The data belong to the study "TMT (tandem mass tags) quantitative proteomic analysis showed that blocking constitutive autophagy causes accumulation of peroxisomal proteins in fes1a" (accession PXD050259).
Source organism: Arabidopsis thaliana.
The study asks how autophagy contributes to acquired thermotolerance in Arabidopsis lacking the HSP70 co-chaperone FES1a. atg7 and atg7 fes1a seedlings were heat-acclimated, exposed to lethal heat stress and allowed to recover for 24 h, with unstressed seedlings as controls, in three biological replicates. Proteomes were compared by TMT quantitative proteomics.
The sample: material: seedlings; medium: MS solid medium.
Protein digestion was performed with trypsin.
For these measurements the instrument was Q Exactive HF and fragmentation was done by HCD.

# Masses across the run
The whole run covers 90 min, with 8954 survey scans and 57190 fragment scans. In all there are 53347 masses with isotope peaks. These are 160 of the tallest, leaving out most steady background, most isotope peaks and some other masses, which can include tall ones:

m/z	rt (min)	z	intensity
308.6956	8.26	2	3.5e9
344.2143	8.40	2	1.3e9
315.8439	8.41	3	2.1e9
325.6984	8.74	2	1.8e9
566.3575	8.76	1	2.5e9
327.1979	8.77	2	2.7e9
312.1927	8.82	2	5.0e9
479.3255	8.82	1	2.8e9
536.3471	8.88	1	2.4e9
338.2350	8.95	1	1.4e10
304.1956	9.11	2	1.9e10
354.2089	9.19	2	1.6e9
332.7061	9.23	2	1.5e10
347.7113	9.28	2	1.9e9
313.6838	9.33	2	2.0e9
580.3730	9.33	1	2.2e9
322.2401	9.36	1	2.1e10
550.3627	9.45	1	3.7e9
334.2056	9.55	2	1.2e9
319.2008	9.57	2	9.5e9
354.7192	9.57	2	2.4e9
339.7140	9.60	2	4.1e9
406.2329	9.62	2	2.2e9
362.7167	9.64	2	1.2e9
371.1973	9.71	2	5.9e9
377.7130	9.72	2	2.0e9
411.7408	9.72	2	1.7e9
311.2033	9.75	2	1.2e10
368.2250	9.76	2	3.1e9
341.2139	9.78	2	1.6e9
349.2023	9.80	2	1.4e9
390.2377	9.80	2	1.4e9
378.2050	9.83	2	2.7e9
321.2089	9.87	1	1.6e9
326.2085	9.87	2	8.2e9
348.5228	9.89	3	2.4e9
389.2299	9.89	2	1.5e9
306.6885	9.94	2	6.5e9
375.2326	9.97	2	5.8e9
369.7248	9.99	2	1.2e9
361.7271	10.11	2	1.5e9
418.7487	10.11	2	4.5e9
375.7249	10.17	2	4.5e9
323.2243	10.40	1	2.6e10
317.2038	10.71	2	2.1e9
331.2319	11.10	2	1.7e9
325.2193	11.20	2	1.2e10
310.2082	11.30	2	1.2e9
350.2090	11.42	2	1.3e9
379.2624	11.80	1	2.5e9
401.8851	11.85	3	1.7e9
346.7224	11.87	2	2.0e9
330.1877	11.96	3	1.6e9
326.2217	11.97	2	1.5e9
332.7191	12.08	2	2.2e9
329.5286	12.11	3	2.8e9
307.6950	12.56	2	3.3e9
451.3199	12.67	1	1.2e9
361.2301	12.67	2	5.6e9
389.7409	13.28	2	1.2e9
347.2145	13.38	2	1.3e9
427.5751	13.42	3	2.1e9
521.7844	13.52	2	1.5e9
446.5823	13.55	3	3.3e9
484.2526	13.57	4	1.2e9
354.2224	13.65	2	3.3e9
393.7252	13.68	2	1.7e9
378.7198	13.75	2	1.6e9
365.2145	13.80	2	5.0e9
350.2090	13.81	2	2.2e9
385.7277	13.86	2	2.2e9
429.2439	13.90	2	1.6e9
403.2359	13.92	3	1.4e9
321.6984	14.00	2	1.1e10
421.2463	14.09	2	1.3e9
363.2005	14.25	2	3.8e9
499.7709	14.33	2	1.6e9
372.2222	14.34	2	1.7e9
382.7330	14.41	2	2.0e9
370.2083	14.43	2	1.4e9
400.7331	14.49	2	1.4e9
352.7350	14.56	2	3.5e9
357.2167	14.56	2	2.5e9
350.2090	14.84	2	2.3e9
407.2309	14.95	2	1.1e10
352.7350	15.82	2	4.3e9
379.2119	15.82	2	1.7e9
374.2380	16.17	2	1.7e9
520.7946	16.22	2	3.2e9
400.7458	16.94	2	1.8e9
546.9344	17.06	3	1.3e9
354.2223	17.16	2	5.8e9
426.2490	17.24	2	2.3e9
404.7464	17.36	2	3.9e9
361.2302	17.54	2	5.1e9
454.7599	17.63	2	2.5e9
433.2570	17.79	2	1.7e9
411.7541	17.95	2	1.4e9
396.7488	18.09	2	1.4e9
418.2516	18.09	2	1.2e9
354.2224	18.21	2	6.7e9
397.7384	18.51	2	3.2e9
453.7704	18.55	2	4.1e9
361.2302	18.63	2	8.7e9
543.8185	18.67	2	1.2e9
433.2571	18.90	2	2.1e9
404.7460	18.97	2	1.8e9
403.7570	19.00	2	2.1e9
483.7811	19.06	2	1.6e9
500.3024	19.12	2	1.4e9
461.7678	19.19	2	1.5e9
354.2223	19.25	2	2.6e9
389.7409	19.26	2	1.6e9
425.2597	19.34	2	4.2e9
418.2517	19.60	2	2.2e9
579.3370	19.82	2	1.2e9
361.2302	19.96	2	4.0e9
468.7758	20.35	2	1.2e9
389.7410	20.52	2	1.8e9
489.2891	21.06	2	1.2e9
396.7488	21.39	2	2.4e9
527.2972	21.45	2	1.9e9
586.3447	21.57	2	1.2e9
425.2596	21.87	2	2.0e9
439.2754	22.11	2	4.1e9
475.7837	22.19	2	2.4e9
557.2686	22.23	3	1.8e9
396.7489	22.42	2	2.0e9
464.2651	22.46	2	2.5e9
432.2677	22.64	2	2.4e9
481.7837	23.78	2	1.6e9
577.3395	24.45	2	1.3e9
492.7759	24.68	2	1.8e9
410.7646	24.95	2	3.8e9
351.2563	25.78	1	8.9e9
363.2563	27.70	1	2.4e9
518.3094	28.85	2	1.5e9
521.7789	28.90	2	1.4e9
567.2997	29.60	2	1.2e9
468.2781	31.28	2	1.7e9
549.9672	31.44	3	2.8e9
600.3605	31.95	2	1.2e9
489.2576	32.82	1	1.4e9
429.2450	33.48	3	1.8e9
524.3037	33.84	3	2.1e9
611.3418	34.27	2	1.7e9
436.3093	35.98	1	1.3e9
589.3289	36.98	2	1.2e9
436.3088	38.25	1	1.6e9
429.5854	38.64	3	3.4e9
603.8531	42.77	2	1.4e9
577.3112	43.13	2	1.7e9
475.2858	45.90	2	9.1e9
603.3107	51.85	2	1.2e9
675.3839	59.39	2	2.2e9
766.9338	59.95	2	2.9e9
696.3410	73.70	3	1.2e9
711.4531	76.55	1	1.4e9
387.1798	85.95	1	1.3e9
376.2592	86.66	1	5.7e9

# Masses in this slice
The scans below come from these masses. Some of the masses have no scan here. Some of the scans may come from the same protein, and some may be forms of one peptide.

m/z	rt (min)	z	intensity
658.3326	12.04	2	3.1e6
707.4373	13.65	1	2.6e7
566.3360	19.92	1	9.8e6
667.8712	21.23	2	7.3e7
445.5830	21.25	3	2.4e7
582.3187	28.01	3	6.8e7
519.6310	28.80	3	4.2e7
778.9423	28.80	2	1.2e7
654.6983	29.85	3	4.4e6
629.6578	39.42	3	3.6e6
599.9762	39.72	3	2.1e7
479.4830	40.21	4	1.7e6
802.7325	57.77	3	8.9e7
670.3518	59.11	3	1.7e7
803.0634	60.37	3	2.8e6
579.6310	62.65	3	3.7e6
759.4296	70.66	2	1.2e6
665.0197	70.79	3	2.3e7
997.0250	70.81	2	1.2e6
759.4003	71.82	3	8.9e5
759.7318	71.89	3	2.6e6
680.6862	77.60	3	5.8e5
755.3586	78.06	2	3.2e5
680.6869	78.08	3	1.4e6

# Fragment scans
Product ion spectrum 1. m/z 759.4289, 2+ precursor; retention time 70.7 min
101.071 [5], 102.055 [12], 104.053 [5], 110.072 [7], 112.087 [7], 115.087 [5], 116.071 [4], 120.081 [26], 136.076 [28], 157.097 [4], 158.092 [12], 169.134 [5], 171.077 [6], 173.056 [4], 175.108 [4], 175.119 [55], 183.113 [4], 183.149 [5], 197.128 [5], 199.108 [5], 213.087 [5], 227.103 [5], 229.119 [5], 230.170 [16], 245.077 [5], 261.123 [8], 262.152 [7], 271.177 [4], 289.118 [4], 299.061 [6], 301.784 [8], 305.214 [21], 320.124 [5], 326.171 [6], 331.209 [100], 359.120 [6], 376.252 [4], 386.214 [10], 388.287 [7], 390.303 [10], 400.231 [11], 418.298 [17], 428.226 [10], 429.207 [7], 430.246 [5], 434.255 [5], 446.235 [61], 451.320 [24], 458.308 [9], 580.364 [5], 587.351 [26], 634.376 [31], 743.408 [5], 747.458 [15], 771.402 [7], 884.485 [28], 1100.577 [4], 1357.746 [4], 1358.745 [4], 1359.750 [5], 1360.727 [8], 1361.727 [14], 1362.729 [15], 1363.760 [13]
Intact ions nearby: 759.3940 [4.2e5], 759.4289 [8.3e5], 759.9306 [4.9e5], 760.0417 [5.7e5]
Best hit: (tmtpro)-ITDLPLDN(deam)GVR [near certain]
Ions assigned:
  331.209 y3+
  446.235 y4+
  175.119 y1+
  634.376 b3+
  884.485 y8+
  305.214 whole tag
  418.298 b1+
  747.458 b4+
  158.092 y1-NH3+
  428.226 y4-H2O+
  390.303 a1+
  429.207 y4-NH3+
  771.402 y7+
  112.087 Imm-R-NH3
  326.171 int. DLP
  229.119 int. DL
  157.097 int. GV
  173.056 int. N(deam)G

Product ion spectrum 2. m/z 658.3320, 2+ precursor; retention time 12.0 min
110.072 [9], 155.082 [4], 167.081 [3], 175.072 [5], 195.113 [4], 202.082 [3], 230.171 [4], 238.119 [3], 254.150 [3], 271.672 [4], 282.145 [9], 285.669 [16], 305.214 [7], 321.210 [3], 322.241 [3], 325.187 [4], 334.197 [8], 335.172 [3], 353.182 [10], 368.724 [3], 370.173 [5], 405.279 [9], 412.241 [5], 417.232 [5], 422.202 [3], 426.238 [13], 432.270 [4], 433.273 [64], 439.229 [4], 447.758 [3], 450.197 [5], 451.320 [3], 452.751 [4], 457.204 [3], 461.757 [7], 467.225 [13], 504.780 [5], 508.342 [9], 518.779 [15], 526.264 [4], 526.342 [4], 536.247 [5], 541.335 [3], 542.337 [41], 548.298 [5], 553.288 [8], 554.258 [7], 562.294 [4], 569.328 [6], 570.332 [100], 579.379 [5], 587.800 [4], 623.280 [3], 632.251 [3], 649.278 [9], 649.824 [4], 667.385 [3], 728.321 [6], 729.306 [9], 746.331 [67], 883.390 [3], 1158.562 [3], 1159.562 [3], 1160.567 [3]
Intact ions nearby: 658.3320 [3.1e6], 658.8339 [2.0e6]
Best hit: (tmtpro)-QHPPSANSSS [near certain]
Ions assigned:
  570.332 b2+
  746.331 y8+
  433.273 b1+
  542.337 a2+
  518.779 b7++
  467.225 int. PPSAN
  426.238 b5++
  353.182 int. PPSA
  282.145 int. PPS
  729.306 y8-NH3+
  649.278 y7+
  110.072 Imm-H
  405.279 a1+
  553.288 b8-H2O++
  461.757 b6++
  305.214 whole tag
  554.258 int. PPSANS
  728.321 y8-H2O+
  175.072 y2-H2O+
  370.173 int. PSAN
  417.232 b5-H2O++
  452.751 b6-H2O++
  562.294 b8++
  649.824 precursor-NH3++
  195.113 int. PP
  202.082 int. NS
  883.390 y9+
  632.251 y7-NH3+
  457.204 int. PSANS
  667.385 b3+

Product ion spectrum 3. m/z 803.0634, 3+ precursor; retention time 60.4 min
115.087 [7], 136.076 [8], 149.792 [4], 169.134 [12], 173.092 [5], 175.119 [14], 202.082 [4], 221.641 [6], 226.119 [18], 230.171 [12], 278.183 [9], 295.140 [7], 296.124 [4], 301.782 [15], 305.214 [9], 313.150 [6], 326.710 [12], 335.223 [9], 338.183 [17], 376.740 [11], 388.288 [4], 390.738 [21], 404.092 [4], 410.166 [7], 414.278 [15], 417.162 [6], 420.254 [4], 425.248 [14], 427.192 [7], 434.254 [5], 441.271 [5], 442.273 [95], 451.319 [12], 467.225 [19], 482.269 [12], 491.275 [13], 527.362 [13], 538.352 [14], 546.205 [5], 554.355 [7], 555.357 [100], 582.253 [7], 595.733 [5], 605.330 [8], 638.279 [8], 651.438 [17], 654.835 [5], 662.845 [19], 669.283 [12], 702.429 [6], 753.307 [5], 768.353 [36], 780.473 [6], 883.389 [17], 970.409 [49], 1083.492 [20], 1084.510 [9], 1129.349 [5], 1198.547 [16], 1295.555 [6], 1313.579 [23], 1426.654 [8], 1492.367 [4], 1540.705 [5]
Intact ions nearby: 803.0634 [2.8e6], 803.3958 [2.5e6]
Best hit: (tmtpro)-HLPQSNLN(deam)DISDVSDEYR [very likely]; else (tmtpro)-HLPQSN(deam)LNDISDVSDEYR [long shot]
Same sequence; the site is what is uncertain.
Ions assigned, assuming the first:
  555.357 b2+
  442.273 b1+
  970.409 y8+
  768.353 y6+
  390.738 b4++
  1083.492 y9+
  467.225 y3+
  662.845 b9++
  226.119 int. PQ
  338.183 y2+
  883.389 y7+
  414.278 a1+
  175.119 y1+
  425.248 b5-H2O++
  527.362 a2+
  491.275 b6++
  482.269 b6-H2O++
  669.283 y5+
  326.710 b3++
  278.183 b2++
  305.214 whole tag
  136.076 Imm-Y
  605.330 b8++
  427.192 int. PQSN
  295.140 int. PQS-H2O
  582.253 y4+
  221.641 b1++
  313.150 int. PQS
  780.473 b4+
  417.162 int. DVSD
  434.254 b5++
  202.082 int. SN

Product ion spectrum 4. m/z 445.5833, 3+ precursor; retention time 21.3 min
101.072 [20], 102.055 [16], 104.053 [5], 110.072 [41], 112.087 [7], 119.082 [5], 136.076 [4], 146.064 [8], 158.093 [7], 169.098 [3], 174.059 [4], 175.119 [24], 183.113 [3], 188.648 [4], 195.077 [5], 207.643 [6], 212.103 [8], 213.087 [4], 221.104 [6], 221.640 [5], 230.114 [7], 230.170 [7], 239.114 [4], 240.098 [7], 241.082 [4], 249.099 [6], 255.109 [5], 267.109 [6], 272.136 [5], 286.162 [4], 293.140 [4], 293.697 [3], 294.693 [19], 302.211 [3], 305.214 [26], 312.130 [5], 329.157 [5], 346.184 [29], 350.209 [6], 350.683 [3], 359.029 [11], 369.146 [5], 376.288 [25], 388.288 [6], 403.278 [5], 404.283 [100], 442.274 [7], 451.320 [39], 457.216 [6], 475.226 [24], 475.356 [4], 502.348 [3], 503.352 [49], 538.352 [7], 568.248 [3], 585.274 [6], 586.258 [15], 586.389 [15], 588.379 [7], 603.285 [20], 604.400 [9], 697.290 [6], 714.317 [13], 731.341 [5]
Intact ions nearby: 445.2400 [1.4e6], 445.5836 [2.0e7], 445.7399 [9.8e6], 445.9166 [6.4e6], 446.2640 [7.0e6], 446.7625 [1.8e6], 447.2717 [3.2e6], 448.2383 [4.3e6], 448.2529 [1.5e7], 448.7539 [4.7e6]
Best hit: (tmtpro)-VVTQQEGNR [near certain]
Ions assigned:
  404.283 b1+
  503.352 b2+
  346.184 y3+
  305.214 whole tag
  376.288 a1+
  475.226 y4+
  175.119 y1+
  101.072 Imm-Q
  603.285 y5+
  102.055 Imm-E
  586.258 y5-NH3+
  586.389 b3-H2O+
  714.317 y6-NH3+
  604.400 b3+
  212.103 int. TQ-H2O
  112.087 Imm-R-NH3
  158.093 y1-NH3+
  230.114 int. TQ
  457.216 y4-H2O+
  585.274 y5-H2O+
  731.341 y6+
  272.136 y2-NH3+
  329.157 y3-NH3+
  475.356 a2+
  293.140 y5-H2O++

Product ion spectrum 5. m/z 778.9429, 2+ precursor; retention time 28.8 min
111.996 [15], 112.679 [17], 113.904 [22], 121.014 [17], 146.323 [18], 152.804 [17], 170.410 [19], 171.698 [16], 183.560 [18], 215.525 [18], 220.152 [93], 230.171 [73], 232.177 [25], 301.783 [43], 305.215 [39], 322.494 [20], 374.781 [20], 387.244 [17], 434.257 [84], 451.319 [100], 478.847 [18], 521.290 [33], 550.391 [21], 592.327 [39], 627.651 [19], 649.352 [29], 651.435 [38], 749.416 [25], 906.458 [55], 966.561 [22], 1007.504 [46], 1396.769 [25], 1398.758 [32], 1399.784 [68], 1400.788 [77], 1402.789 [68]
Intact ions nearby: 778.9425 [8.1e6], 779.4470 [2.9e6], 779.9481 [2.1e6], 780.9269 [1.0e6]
Best hit: (tmtpro)-ESAGQETVK(tmtpro) [near certain]
Ions assigned:
  451.319 y1+
  434.257 b1+
  906.458 b6+
  1007.504 b7+
  592.327 b3+
  305.215 whole tag
  651.435 y3+
  521.290 b2+
  649.352 b4+
  550.391 y2+

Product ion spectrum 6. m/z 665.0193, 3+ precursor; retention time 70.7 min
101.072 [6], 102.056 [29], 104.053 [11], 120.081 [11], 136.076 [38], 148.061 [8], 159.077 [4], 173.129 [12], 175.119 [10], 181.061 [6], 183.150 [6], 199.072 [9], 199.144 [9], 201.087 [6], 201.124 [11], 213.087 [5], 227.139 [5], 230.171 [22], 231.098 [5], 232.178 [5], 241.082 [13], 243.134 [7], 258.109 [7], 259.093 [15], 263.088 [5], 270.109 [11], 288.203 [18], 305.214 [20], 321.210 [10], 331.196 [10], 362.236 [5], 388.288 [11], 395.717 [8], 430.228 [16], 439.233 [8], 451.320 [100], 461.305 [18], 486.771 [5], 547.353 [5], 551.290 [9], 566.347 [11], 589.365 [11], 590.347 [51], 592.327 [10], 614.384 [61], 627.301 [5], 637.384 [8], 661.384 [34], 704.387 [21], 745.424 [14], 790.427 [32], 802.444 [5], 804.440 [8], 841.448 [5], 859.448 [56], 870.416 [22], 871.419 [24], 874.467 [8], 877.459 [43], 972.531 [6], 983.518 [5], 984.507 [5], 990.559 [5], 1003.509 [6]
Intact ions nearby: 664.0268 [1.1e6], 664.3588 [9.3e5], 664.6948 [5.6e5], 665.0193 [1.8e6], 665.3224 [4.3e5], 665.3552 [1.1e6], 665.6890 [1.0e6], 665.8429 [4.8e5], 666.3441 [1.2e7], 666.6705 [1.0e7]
Best hit: (tmtpro)-GVEAESIEEMYK(tmtpro) [near certain]
Ions assigned:
  451.320 y1+
  614.384 y2+
  859.448 b6-H2O+
  590.347 b3+
  877.459 b6+
  136.076 Imm-Y
  661.384 b4+
  790.427 b5+
  102.056 Imm-E
  305.214 whole tag
  461.305 b2+
  259.093 int. EE
  745.424 y3+
  241.082 int. EE-H2O
  173.129 int. SI-CO
  104.053 Imm-M
  201.124 int. SI
  874.467 y4+
  243.134 int. IE
  201.087 int. EA
  972.531 b7-H2O+
  1003.509 y5+
  362.236 b1+
  231.098 int. EE-CO

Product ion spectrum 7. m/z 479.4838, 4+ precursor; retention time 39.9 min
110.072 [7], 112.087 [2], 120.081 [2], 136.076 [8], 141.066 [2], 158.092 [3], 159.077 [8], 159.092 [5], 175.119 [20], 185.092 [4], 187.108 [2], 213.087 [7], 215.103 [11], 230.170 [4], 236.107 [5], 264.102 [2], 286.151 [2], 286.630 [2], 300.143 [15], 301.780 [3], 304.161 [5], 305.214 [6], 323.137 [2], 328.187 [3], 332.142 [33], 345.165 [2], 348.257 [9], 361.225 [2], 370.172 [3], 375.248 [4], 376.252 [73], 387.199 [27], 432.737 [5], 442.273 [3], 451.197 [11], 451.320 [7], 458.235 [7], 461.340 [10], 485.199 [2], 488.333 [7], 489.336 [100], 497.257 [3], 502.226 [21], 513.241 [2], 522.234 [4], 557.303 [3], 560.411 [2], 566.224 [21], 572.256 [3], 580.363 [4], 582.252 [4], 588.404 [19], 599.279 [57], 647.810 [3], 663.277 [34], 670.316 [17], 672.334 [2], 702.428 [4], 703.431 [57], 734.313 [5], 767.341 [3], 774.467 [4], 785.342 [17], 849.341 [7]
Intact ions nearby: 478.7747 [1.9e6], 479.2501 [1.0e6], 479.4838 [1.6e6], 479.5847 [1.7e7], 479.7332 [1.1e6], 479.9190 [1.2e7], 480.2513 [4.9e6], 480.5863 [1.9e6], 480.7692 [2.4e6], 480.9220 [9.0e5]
Best hit: (tmtpro)-HIGHDEWDVAM(ox)ER [very likely]
Ions assigned:
  387.199 y3-CH4SO+
  175.119 y1+
  451.197 y3+
  110.072 Imm-H
  458.235 y4-CH4SO+
  305.214 whole tag
  159.092 Imm-W
  304.161 y2+
  432.737 b5++
  522.234 y4+
  442.273 b1+
  497.257 b6++
  158.092 y1-NH3+
  557.303 y5-CH4SO+
  647.810 b8++
  286.151 y2-H2O+
  672.334 y6-CH4SO+
  112.087 Imm-R-NH3
Further peaks fit a co-eluting peptide: (tmtpro)-ALVDAPDM(ox)ER, 3+, precursor 479.58. Ions: b2+ 489.336, y4+ 566.224, b3+ 588.404, y5+ 663.277, b4+ 703.431, y6+ 734.313, b5+ 774.467, y7+ 849.341

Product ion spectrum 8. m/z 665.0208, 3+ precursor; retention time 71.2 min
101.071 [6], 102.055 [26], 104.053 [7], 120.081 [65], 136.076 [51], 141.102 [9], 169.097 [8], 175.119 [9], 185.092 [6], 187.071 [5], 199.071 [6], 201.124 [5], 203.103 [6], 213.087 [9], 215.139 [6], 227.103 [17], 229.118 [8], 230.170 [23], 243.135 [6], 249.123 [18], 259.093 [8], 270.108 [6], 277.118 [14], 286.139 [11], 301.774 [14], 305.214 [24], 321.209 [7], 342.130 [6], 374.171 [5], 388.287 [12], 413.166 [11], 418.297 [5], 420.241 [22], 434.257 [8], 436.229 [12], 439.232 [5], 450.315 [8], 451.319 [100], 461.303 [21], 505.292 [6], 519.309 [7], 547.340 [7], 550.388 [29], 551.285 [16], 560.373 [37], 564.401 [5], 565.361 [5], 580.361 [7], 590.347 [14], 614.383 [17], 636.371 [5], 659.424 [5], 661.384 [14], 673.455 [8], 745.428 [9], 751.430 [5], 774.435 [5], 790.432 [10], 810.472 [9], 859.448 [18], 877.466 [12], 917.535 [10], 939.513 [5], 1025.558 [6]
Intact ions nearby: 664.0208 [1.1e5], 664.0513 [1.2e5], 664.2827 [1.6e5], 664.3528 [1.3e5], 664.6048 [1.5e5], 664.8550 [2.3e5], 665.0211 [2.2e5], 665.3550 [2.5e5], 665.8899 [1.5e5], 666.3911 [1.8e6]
Same precursor as scan 6. Recurring here: that scan's b2+, b3+, b4+, b5+, b6+, y1+, y2+ and y3+.
Best hit: (tmtpro)-GVEAESIEEMYK(tmtpro) [near certain]
Ions assigned:
  451.319 y1+
  136.076 Imm-Y
  102.055 Imm-E
  305.214 whole tag
  461.303 b2+
  859.448 b6-H2O+
  614.383 y2+
  590.347 b3+
  661.384 b4+
  877.466 b6+
  790.432 b5+
  745.428 y3+
  104.053 Imm-M

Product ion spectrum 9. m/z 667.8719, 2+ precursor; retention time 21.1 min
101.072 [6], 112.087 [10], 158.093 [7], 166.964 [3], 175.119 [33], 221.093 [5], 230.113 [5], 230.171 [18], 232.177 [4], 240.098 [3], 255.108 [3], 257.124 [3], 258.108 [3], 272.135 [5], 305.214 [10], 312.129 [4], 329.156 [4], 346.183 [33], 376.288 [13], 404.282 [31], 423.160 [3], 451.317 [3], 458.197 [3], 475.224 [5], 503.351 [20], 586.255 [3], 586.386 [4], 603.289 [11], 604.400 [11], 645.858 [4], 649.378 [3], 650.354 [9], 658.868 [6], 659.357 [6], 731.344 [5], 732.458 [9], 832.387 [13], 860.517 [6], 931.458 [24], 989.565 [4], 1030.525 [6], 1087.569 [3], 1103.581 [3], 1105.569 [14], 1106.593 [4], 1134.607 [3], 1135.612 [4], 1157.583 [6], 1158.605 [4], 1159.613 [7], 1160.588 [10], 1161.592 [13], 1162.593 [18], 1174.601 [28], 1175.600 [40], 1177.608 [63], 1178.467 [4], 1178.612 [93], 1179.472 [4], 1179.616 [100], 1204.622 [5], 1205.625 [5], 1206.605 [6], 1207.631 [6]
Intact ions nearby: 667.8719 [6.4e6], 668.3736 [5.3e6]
The same neutral mass as scan 4, in a different charge state and at about the same time. Shared peaks include that scan's b1+, b2+, b3+, y1+, y3+, y4+, y5+ and y6+.
Best hit: (tmtpro)-VVTQQEGNR [near certain]
Ions assigned:
  346.183 y3+
  175.119 y1+
  404.282 b1+
  931.458 y8+
  503.351 b2+
  376.288 a1+
  832.387 y7+
  603.289 y5+
  604.400 b3+
  305.214 whole tag
  112.087 Imm-R-NH3
  732.458 b4+
  158.093 y1-NH3+
  658.868 precursor-H2O++
  101.072 Imm-Q
  659.357 precursor-NH3++
  860.517 b5+
  731.344 y6+
  272.135 y2-NH3+
  475.224 y4+
  329.156 y3-NH3+
  989.565 b6+
  586.386 b3-H2O+
  586.255 y5-NH3+
  458.197 y4-NH3+

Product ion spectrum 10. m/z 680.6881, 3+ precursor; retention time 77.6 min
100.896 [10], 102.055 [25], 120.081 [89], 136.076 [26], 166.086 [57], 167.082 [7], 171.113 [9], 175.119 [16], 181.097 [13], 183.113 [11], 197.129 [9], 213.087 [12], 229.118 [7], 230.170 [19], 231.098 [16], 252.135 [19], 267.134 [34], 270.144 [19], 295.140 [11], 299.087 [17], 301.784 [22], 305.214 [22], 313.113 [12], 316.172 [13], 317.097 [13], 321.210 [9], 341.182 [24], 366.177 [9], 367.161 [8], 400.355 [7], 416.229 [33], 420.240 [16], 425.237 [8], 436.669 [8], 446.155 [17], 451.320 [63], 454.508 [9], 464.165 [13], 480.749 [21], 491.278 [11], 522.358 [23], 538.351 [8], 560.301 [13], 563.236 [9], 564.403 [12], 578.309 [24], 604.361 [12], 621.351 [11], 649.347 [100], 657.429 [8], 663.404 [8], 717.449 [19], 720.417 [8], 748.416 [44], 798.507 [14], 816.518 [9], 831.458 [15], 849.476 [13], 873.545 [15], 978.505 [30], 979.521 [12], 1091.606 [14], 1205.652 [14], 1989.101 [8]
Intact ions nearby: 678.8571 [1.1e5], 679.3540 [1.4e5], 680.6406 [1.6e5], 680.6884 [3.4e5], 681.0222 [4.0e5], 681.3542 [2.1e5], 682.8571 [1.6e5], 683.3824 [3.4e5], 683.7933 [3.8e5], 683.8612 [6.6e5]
Best hit: (tmtpro)-N(deam)ASAVTELNPTAAVETF [near certain]
Ions assigned:
  649.347 b4+
  120.081 Imm-F
  166.086 y1+
  748.416 b5+
  267.134 y2+
  978.505 b7+
  102.055 Imm-E
  578.309 b3+
  341.182 int. PTAA
  305.214 whole tag
  270.144 int. PTA
  252.135 int. PTA-H2O
  420.240 b1+
  831.458 b6-H2O+
  560.301 b3-H2O+
  621.351 a4+
  491.278 b2+
  720.417 a5+

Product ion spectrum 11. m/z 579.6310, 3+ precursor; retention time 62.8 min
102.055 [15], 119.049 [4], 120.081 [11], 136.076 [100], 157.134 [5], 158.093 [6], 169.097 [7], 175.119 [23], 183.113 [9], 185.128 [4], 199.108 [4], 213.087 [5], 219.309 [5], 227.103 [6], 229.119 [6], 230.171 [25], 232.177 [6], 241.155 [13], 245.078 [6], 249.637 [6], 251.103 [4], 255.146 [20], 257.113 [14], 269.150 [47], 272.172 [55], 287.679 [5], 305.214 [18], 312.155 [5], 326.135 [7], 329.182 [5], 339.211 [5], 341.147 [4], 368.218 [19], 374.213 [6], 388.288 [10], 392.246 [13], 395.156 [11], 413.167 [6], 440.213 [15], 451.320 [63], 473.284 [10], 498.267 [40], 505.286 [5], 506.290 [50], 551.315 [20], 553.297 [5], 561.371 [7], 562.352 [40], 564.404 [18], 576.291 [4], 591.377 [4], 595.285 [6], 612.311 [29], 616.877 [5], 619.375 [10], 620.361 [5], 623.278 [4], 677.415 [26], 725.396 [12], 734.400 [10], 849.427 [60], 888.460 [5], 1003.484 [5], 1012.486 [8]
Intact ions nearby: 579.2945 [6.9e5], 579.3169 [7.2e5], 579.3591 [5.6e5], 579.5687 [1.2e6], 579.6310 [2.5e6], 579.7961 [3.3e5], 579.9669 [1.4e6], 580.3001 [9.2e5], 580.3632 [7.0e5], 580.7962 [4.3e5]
Best hit: (tmtpro)-SNIDDYLNPEPR [near certain]
Ions assigned:
  136.076 Imm-Y
  849.427 b5+
  272.172 y2+
  506.290 b2+
  498.267 y4+
  612.311 y5+
  175.119 y1+
  255.146 y2-NH3+
  305.214 whole tag
  102.055 Imm-E
  392.246 b1+
  725.396 y6+
  619.375 b3+
  734.400 b4+
  1012.486 b6+
  158.093 y1-NH3+
  595.285 y5-NH3+
  249.637 y4++
  227.103 int. PE
  229.119 int. ID
  888.460 y7+
  1003.484 y8+
  591.377 a3+
  341.147 int. NPE
  199.108 int. PE-CO

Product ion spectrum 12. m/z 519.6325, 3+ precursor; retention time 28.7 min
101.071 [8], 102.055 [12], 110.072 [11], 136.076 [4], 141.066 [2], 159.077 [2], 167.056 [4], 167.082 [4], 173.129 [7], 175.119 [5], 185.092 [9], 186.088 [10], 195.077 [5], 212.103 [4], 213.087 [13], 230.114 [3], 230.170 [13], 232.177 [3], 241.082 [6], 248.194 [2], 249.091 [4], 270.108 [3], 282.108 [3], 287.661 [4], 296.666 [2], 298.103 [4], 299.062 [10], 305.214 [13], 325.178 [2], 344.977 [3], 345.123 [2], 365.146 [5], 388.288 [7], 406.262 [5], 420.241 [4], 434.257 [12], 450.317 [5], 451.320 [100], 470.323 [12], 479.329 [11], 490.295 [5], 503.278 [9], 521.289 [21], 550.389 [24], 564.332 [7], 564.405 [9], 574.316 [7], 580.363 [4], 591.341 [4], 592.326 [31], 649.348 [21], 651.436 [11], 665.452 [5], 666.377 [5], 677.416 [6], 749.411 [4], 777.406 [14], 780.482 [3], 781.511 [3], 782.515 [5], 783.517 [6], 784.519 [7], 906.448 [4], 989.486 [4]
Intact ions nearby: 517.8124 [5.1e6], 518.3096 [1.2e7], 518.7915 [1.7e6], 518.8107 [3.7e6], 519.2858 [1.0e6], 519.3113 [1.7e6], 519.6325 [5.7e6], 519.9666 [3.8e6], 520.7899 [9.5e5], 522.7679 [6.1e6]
Same neutral mass as scan 5, in a different charge state and at about the same time. The peaks in common include scan 5's b1+, b2+, b3+, b4+, b6+, y1+, y2+ and y3+.
Best hit: (tmtpro)-ESAGQETVK(tmtpro) [near certain]
Ions assigned:
  451.320 y1+
  592.326 b3+
  550.389 y2+
  521.289 b2+
  649.348 b4+
  777.406 b5+
  305.214 whole tag
  434.257 b1+
  102.055 Imm-E
  651.436 y3+
  186.088 int. GQ
  503.278 b2-H2O+
  101.071 Imm-Q
  564.332 a3+
  574.316 b3-H2O+
  406.262 a1+
  749.411 a5+
  906.448 b6+
  989.486 b7-H2O+
  780.482 y4+
  159.077 int. SA
  141.066 int. SA-H2O

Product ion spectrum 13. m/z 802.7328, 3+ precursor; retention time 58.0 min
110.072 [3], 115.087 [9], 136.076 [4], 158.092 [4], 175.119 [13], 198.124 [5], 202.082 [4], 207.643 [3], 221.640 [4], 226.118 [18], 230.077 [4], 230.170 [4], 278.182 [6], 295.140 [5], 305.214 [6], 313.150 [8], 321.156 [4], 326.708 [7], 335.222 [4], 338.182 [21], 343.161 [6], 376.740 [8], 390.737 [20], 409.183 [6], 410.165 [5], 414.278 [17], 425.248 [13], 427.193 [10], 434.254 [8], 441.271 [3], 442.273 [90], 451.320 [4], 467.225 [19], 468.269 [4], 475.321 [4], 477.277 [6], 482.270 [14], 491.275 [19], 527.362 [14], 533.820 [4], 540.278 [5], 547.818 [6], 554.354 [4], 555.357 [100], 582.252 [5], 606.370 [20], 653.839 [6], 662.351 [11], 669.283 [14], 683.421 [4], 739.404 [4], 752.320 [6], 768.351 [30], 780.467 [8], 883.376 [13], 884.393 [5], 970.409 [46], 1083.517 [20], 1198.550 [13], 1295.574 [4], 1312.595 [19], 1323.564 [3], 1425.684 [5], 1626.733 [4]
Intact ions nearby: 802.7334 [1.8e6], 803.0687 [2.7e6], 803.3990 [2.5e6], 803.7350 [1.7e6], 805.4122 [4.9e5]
Relative to scan 3, this peptide measures about 0.99 Da lighter. Shared peaks include scan 3's y1+, y2+, y3+, y4+, y5+, y6+, y7+ and y8+. Moved by the same mass, divided by the ion's charge: that scan's b9++ to 662.351.
Best hit: (tmtpro)-HLPQSNLNDISDVSDEYR [near certain]
Ions assigned:
  555.357 b2+
  442.273 b1+
  970.409 y8+
  768.351 y6+
  338.182 y2+
  390.737 b4++
  491.275 b6++
  467.225 y3+
  226.118 int. PQ
  414.278 a1+
  527.362 a2+
  669.283 y5+
  482.270 b6-H2O++
  175.119 y1+
  425.248 b5-H2O++
  883.376 y7+
  662.351 b9++
  427.193 int. PQSN
  313.150 int. PQS
  780.467 b4+
  434.254 b5++
  326.708 b3++
  278.182 b2++
  547.818 b7++
  343.161 int. LND
  305.214 whole tag
  653.839 b9-NH3++
  295.140 int. PQS-H2O
  198.124 int. PQ-CO
  540.278 int. PQSNL
  582.252 y4+
  202.082 int. SN
  158.092 y1-NH3+
  321.156 y2-NH3+
  1626.733 y14+
  221.640 b1++
  230.077 int. ND
  136.076 Imm-Y
  110.072 Imm-H

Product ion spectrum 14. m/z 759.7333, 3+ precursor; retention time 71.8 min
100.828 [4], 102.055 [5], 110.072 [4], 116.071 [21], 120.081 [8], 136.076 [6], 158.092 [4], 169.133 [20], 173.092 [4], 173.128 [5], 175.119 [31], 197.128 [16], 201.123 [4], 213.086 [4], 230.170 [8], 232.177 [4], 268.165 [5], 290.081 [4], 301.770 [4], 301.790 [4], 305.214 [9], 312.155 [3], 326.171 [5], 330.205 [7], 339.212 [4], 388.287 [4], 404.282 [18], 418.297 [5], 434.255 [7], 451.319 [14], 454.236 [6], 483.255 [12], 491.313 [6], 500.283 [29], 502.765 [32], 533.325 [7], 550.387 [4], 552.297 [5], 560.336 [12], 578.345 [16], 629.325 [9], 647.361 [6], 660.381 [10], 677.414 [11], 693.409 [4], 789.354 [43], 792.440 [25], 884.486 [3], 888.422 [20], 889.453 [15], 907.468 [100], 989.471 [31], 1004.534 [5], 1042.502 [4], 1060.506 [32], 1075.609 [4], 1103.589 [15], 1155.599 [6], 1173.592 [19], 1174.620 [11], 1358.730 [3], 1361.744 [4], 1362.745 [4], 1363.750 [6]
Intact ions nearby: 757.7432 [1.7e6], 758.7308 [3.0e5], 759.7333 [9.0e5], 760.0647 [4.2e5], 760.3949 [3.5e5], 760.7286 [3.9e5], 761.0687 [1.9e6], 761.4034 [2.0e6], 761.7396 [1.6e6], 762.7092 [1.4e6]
Best hit: (tmtpro)-VSSVDDPVLATVC(cam)EPVER isolated at M+1 [near certain]
Ions assigned:
  907.468 b6+
  789.354 y6+
  1060.506 y9+
  989.471 y8+
  175.119 y1+
  500.283 y4+
  792.440 b5+
  169.133 int. PV-CO
  888.422 y7+
  1173.592 y10+
  404.282 b1+
  578.345 b3+
  197.128 int. PV
  889.453 b6-H2O+
  1103.589 b8+
  560.336 b3-H2O+
  483.255 y4-NH3+
  677.414 b4+
  305.214 whole tag
  629.325 y5+
  491.313 b2+
  173.128 int. TV-CO
  326.171 int. EPV
  102.055 Imm-E
  201.123 int. TV
  1042.502 y9-H2O+
  158.092 y1-NH3+
  173.092 int. AT
  213.086 int. DP
  290.081 int. C(cam)E
  312.155 int. DPV

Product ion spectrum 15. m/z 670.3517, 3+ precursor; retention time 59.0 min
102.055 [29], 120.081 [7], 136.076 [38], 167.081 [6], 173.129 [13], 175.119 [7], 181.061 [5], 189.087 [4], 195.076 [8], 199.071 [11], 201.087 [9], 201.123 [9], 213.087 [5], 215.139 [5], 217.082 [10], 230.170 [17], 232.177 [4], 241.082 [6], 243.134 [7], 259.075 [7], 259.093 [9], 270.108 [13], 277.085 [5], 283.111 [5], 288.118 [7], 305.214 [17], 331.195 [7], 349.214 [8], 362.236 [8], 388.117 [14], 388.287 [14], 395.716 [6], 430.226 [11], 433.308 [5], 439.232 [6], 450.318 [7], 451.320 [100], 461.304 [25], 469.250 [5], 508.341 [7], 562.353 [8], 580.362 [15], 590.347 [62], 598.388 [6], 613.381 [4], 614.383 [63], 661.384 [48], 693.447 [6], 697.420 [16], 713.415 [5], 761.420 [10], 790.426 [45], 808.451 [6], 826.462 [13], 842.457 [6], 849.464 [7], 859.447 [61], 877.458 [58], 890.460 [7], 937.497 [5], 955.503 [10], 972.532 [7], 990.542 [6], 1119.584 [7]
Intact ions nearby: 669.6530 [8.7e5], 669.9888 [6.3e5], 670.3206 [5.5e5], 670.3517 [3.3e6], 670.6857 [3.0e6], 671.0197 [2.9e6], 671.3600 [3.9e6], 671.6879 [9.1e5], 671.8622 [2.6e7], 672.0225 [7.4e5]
Against scan 8, the neutral mass is about 15.99 Da heavier. Shared peaks include that scan's b2+, b3+, b4+, b5+, b6+, y1+ and y2+. Moved by the same mass: that scan's y3+ to 761.420.
Best hit: (tmtpro)-GVEAESIEEM(ox)YK(tmtpro) [near certain]
Ions assigned:
  451.320 y1+
  614.383 y2+
  590.347 b3+
  859.447 b6-H2O+
  877.458 b6+
  661.384 b4+
  790.426 b5+
  136.076 Imm-Y
  102.055 Imm-E
  461.304 b2+
  305.214 whole tag
  697.420 y3-CH4SO+
  826.462 y4-CH4SO+
  270.108 int. AES-H2O
  173.129 int. SI-CO
  199.071 int. ES-H2O
  761.420 y3+
  217.082 int. ES
  955.503 y5-CH4SO+
  201.123 int. SI
  201.087 int. EA
  259.093 int. EE
  362.236 b1+
  562.353 a3+
  259.075 int. EM(ox)-H2O
  288.118 int. AES
  972.532 b7-H2O+
  890.460 y4+
  849.464 a6+
  243.134 int. IE
  1119.584 b8+
  241.082 int. EE-H2O
  990.542 b7+
  215.139 int. IE-CO
  433.308 a2+
  277.085 int. EM(ox)
  189.087 int. ES-CO

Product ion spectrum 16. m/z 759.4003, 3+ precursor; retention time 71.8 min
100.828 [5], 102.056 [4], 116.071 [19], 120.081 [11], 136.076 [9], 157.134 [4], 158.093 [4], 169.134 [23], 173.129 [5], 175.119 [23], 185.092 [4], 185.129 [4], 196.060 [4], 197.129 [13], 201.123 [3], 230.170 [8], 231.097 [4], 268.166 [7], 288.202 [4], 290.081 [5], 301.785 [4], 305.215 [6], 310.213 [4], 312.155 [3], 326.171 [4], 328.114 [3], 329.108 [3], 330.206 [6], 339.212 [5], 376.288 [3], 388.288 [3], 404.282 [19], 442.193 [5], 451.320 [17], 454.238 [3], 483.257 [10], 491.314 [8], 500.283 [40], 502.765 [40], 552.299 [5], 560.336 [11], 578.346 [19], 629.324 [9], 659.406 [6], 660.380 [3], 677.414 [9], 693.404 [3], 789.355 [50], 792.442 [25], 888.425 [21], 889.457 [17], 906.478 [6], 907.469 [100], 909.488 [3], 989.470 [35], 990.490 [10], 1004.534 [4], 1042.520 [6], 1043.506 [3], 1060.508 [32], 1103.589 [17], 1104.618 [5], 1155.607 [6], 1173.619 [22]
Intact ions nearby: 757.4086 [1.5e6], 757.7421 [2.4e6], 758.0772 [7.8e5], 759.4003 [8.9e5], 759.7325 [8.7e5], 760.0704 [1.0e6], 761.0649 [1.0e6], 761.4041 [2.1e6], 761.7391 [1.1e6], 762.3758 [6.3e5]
Best hit: (tmtpro)-VSSVDDPVLATVC(cam)EPVER [near certain]
Ions assigned:
  907.469 b6+
  789.355 y6+
  500.283 y4+
  989.470 y8+
  1060.508 y9+
  792.442 b5+
  175.119 y1+
  169.134 int. PV-CO
  888.425 y7+
  404.282 b1+
  578.346 b3+
  889.457 b6-H2O+
  1103.589 b8+
  197.129 int. PV
  560.336 b3-H2O+
  483.257 y4-NH3+
  677.414 b4+
  629.324 y5+
  491.314 b2+
  305.215 whole tag
  659.406 b4-H2O+
  173.129 int. TV-CO
  290.081 int. C(cam)E
  158.093 y1-NH3+
  185.129 int. LA
  102.056 Imm-E
  326.171 int. EPV
  310.213 int. PVL
  157.134 int. LA-CO
  328.114 int. DDP
  376.288 a1+
  201.123 int. TV
  312.155 int. DPV

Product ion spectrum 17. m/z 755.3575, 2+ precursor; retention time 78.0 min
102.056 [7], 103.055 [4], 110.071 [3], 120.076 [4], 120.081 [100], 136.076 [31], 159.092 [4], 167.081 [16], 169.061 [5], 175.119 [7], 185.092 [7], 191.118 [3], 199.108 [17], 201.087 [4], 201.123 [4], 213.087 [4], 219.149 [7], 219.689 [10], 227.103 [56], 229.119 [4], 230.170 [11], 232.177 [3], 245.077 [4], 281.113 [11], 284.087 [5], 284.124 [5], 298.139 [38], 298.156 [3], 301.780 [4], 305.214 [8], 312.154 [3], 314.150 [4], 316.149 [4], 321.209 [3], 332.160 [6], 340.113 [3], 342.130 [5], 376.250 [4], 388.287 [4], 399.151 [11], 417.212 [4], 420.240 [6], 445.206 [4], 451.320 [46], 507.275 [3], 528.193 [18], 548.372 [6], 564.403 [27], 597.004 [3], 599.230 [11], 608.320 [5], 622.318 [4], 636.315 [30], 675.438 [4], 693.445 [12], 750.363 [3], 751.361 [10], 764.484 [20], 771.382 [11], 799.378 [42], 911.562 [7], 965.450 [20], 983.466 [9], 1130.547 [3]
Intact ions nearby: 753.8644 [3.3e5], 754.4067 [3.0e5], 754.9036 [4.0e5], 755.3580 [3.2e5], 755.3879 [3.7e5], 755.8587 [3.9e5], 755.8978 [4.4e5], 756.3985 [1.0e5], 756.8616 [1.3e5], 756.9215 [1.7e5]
Best hit: (tmtpro)-DSEYPSFVFD [near certain]
Ions assigned:
  120.081 Imm-F
  799.378 b4+
  136.076 Imm-Y
  636.315 b3+
  965.450 b6-H2O+
  771.382 a4+
  281.113 y2+
  983.466 b6+
  305.214 whole tag
  102.056 Imm-E
  332.160 int. PSF
  420.240 b1+
  608.320 a3+
  314.150 int. PSF-H2O
  507.275 b2+
  1130.547 b7+

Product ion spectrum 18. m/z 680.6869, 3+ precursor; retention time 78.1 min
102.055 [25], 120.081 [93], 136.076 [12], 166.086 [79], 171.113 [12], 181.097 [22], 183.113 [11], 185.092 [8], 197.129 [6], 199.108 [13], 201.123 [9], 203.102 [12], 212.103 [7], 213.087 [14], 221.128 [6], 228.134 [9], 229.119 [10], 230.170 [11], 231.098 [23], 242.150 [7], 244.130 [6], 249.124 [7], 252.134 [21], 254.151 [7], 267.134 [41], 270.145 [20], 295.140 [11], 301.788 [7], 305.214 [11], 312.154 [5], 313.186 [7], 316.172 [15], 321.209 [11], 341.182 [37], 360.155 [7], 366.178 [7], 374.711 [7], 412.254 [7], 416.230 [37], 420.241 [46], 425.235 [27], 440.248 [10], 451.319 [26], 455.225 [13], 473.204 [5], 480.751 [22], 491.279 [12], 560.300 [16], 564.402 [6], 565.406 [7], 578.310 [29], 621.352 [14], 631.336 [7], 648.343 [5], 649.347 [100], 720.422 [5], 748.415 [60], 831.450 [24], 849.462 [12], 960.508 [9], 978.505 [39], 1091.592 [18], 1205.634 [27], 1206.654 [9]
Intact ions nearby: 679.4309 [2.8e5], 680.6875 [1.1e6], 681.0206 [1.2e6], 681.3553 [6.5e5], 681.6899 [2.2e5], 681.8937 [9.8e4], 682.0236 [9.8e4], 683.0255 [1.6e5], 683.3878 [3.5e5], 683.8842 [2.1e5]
The same precursor as scan 10. Shared peaks include that scan's b1+, b2+, b3+, b4+, b5+, b7+, y1+ and y2+.
Best hit: (tmtpro)-N(deam)ASAVTELNPTAAVETF [near certain]
Ions assigned:
  649.347 b4+
  120.081 Imm-F
  166.086 y1+
  748.415 b5+
  420.241 b1+
  267.134 y2+
  978.505 b7+
  341.182 int. PTAA
  578.310 b3+
  1205.634 b9+
  102.055 Imm-E
  831.450 b6-H2O+
  231.098 int. TE
  181.097 int. PT-H2O
  252.134 int. PTA-H2O
  270.145 int. PTA
  1091.592 b8+
  560.300 b3-H2O+
  213.087 int. TE-H2O
  621.352 a4+
  199.108 int. PT
  203.102 int. TE-CO
  849.462 b6+
  171.113 int. AV
  491.279 b2+
  183.113 int. VT-H2O
  305.214 whole tag
  229.119 int. VE
  440.248 int. PTAAV
  201.123 int. VT
  228.134 int. LN
  212.103 int. NP
  249.124 y2-H2O+
  631.336 b4-H2O+
  242.150 int. AAV
  244.130 int. TAA
  720.422 a5+

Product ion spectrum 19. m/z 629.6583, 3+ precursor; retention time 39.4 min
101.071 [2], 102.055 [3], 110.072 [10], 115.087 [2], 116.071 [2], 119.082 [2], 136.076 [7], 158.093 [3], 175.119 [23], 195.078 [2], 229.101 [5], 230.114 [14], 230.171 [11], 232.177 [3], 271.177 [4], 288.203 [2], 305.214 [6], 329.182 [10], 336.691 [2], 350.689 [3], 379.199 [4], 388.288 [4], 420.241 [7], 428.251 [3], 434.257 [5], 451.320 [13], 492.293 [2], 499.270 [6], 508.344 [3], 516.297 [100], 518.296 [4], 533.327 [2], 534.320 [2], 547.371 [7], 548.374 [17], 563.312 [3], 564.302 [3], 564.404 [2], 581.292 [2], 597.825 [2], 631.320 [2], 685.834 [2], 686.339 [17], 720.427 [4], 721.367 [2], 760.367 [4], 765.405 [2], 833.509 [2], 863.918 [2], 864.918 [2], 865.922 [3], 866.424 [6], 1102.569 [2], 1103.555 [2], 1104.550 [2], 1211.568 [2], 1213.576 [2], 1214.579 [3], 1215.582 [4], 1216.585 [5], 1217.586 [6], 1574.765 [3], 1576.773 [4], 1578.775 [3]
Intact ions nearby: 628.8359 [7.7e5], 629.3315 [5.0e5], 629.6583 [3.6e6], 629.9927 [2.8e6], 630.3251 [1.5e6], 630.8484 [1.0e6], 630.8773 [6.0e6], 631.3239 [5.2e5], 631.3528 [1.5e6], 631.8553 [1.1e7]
Best hit: (tmtpro)-DC(cam)K(tmtpro)DEDPMIR [near certain]
Ions assigned:
  516.297 y4+
  175.119 y1+
  686.339 b6++
  420.241 b1+
  305.214 whole tag
  499.270 y4-NH3+
  229.101 int. PM
  271.177 y2-NH3+
  760.367 y6+
  564.302 b4++
  158.093 y1-NH3+
  102.055 Imm-E
  288.203 y2+
  631.320 y5+

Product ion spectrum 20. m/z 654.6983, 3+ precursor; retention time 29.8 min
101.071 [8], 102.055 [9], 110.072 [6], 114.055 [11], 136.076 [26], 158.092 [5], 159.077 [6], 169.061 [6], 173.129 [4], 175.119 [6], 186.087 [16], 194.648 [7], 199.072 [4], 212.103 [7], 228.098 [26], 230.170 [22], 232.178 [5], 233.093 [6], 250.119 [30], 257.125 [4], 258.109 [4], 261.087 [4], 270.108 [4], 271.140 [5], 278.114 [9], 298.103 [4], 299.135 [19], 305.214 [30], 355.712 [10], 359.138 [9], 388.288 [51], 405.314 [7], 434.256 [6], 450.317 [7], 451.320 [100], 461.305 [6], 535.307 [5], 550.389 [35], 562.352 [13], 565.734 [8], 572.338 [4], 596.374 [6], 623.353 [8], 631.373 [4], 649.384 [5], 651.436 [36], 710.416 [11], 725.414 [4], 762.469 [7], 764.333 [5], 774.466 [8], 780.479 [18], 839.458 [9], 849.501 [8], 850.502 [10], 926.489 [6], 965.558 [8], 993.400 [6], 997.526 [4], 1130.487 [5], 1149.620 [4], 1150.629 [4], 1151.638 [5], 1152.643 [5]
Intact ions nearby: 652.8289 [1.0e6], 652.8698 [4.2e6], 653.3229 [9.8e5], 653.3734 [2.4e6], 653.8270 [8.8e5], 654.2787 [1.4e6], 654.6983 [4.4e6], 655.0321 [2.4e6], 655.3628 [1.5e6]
Against scan 12, the neutral mass is about 405.20 Da heavier. Shared peaks include scan 12's y1+, y2+, y3+ and y4+. Moved by the same mass: scan 12's b1+ to 839.458 (b4+ here), b2+ to 926.489 (b5+ here), b3+ to 997.526 (b6+ here).
Best hit: NYK(tmtpro)ESAGQETVK(tmtpro) [near certain]
Ions assigned:
  451.320 y1+
  651.436 y3+
  550.389 y2+
  305.214 whole tag
  250.119 a2+
  136.076 Imm-Y
  780.479 y4+
  186.087 int. GQ
  562.352 int. K(tmtpro)E
  710.416 b3+
  355.712 b3++
  839.458 b4+
  278.114 b2+
  102.055 Imm-E
  101.071 Imm-Q
  965.558 y6+
  762.469 y4-H2O+
  596.374 int. YK(tmtpro)
  926.489 b5+
  159.077 int. SA
  649.384 int. K(tmtpro)ES
  158.092 int. GQ-CO
  631.373 int. K(tmtpro)ES-H2O
  257.125 int. AGQ
  258.109 int. QE
  261.087 b2-NH3+
  997.526 b6+
  725.414 int. YK(tmtpro)E

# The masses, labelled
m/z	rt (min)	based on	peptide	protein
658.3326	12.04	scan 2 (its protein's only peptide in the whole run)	(tmtpro)-QHPPSANSSS	At1g60990 (rests on one peptide)
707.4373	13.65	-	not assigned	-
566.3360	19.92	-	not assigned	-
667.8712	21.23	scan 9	(tmtpro)-VVTQQEGNR	ACO2
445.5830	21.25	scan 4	(tmtpro)-VVTQQEGNR	ACO2
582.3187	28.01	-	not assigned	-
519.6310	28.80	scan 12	(tmtpro)-ESAGQETVK(tmtpro)	PAD1
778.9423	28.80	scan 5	(tmtpro)-ESAGQETVK(tmtpro)	PAD1
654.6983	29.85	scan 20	NYK(tmtpro)ESAGQETVK(tmtpro)	PAD1
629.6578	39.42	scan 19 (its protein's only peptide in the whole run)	(tmtpro)-DC(cam)K(tmtpro)DEDPMIR	BETAA-AD (rests on one peptide)
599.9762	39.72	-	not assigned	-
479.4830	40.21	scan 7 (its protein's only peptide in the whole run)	(tmtpro)-HIGHDEWDVAM(ox)ER	At3g08610 (rests on one peptide)
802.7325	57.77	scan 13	(tmtpro)-HLPQSNLNDISDVSDEYR	ACO2
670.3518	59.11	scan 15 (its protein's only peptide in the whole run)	(tmtpro)-GVEAESIEEM(ox)YK(tmtpro)	RPL5B (rests on one peptide)
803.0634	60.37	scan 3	(tmtpro)-HLPQSNLN(deam)DISDVSDEYR (site uncertain)	ACO2
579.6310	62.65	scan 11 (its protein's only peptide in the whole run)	(tmtpro)-SNIDDYLNPEPR	GPN-loop GTPase 3 (A0A5S9XS00) (rests on one peptide)
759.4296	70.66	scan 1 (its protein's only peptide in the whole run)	(tmtpro)-ITDLPLDN(deam)GVR	COI1 (rests on one peptide)
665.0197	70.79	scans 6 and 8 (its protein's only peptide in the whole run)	(tmtpro)-GVEAESIEEMYK(tmtpro)	RPL5B (rests on one peptide)
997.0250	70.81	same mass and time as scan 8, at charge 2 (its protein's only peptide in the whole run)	(tmtpro)-GVEAESIEEMYK(tmtpro)	RPL5B (rests on one peptide)
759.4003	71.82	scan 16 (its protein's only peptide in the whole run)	(tmtpro)-VSSVDDPVLATVC(cam)EPVER	AHL (rests on one peptide)
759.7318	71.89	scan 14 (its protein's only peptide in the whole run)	(tmtpro)-VSSVDDPVLATVC(cam)EPVER isolated at M+1	AHL (rests on one peptide)
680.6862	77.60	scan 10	(tmtpro)-N(deam)ASAVTELNPTAAVETF	ACO2
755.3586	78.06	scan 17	(tmtpro)-DSEYPSFVFD	ACO2
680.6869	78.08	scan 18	(tmtpro)-N(deam)ASAVTELNPTAAVETF	ACO2

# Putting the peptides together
- Scans 3, 4, 9, 10, 13, 17 and 18: 4 peptides of 1-aminocyclopropane-1-carboxylate oxidase 2 (ACO2, Q41931). These scans cover residues 97-114, 239-247, 272-281 and 304-320 of its 320 residues.
- Scans 5, 12 and 20: 2 peptides of Proteasome subunit alpha type-7-A (PAD1, P30186). These scans cover residues 177-188 of its 250 residues.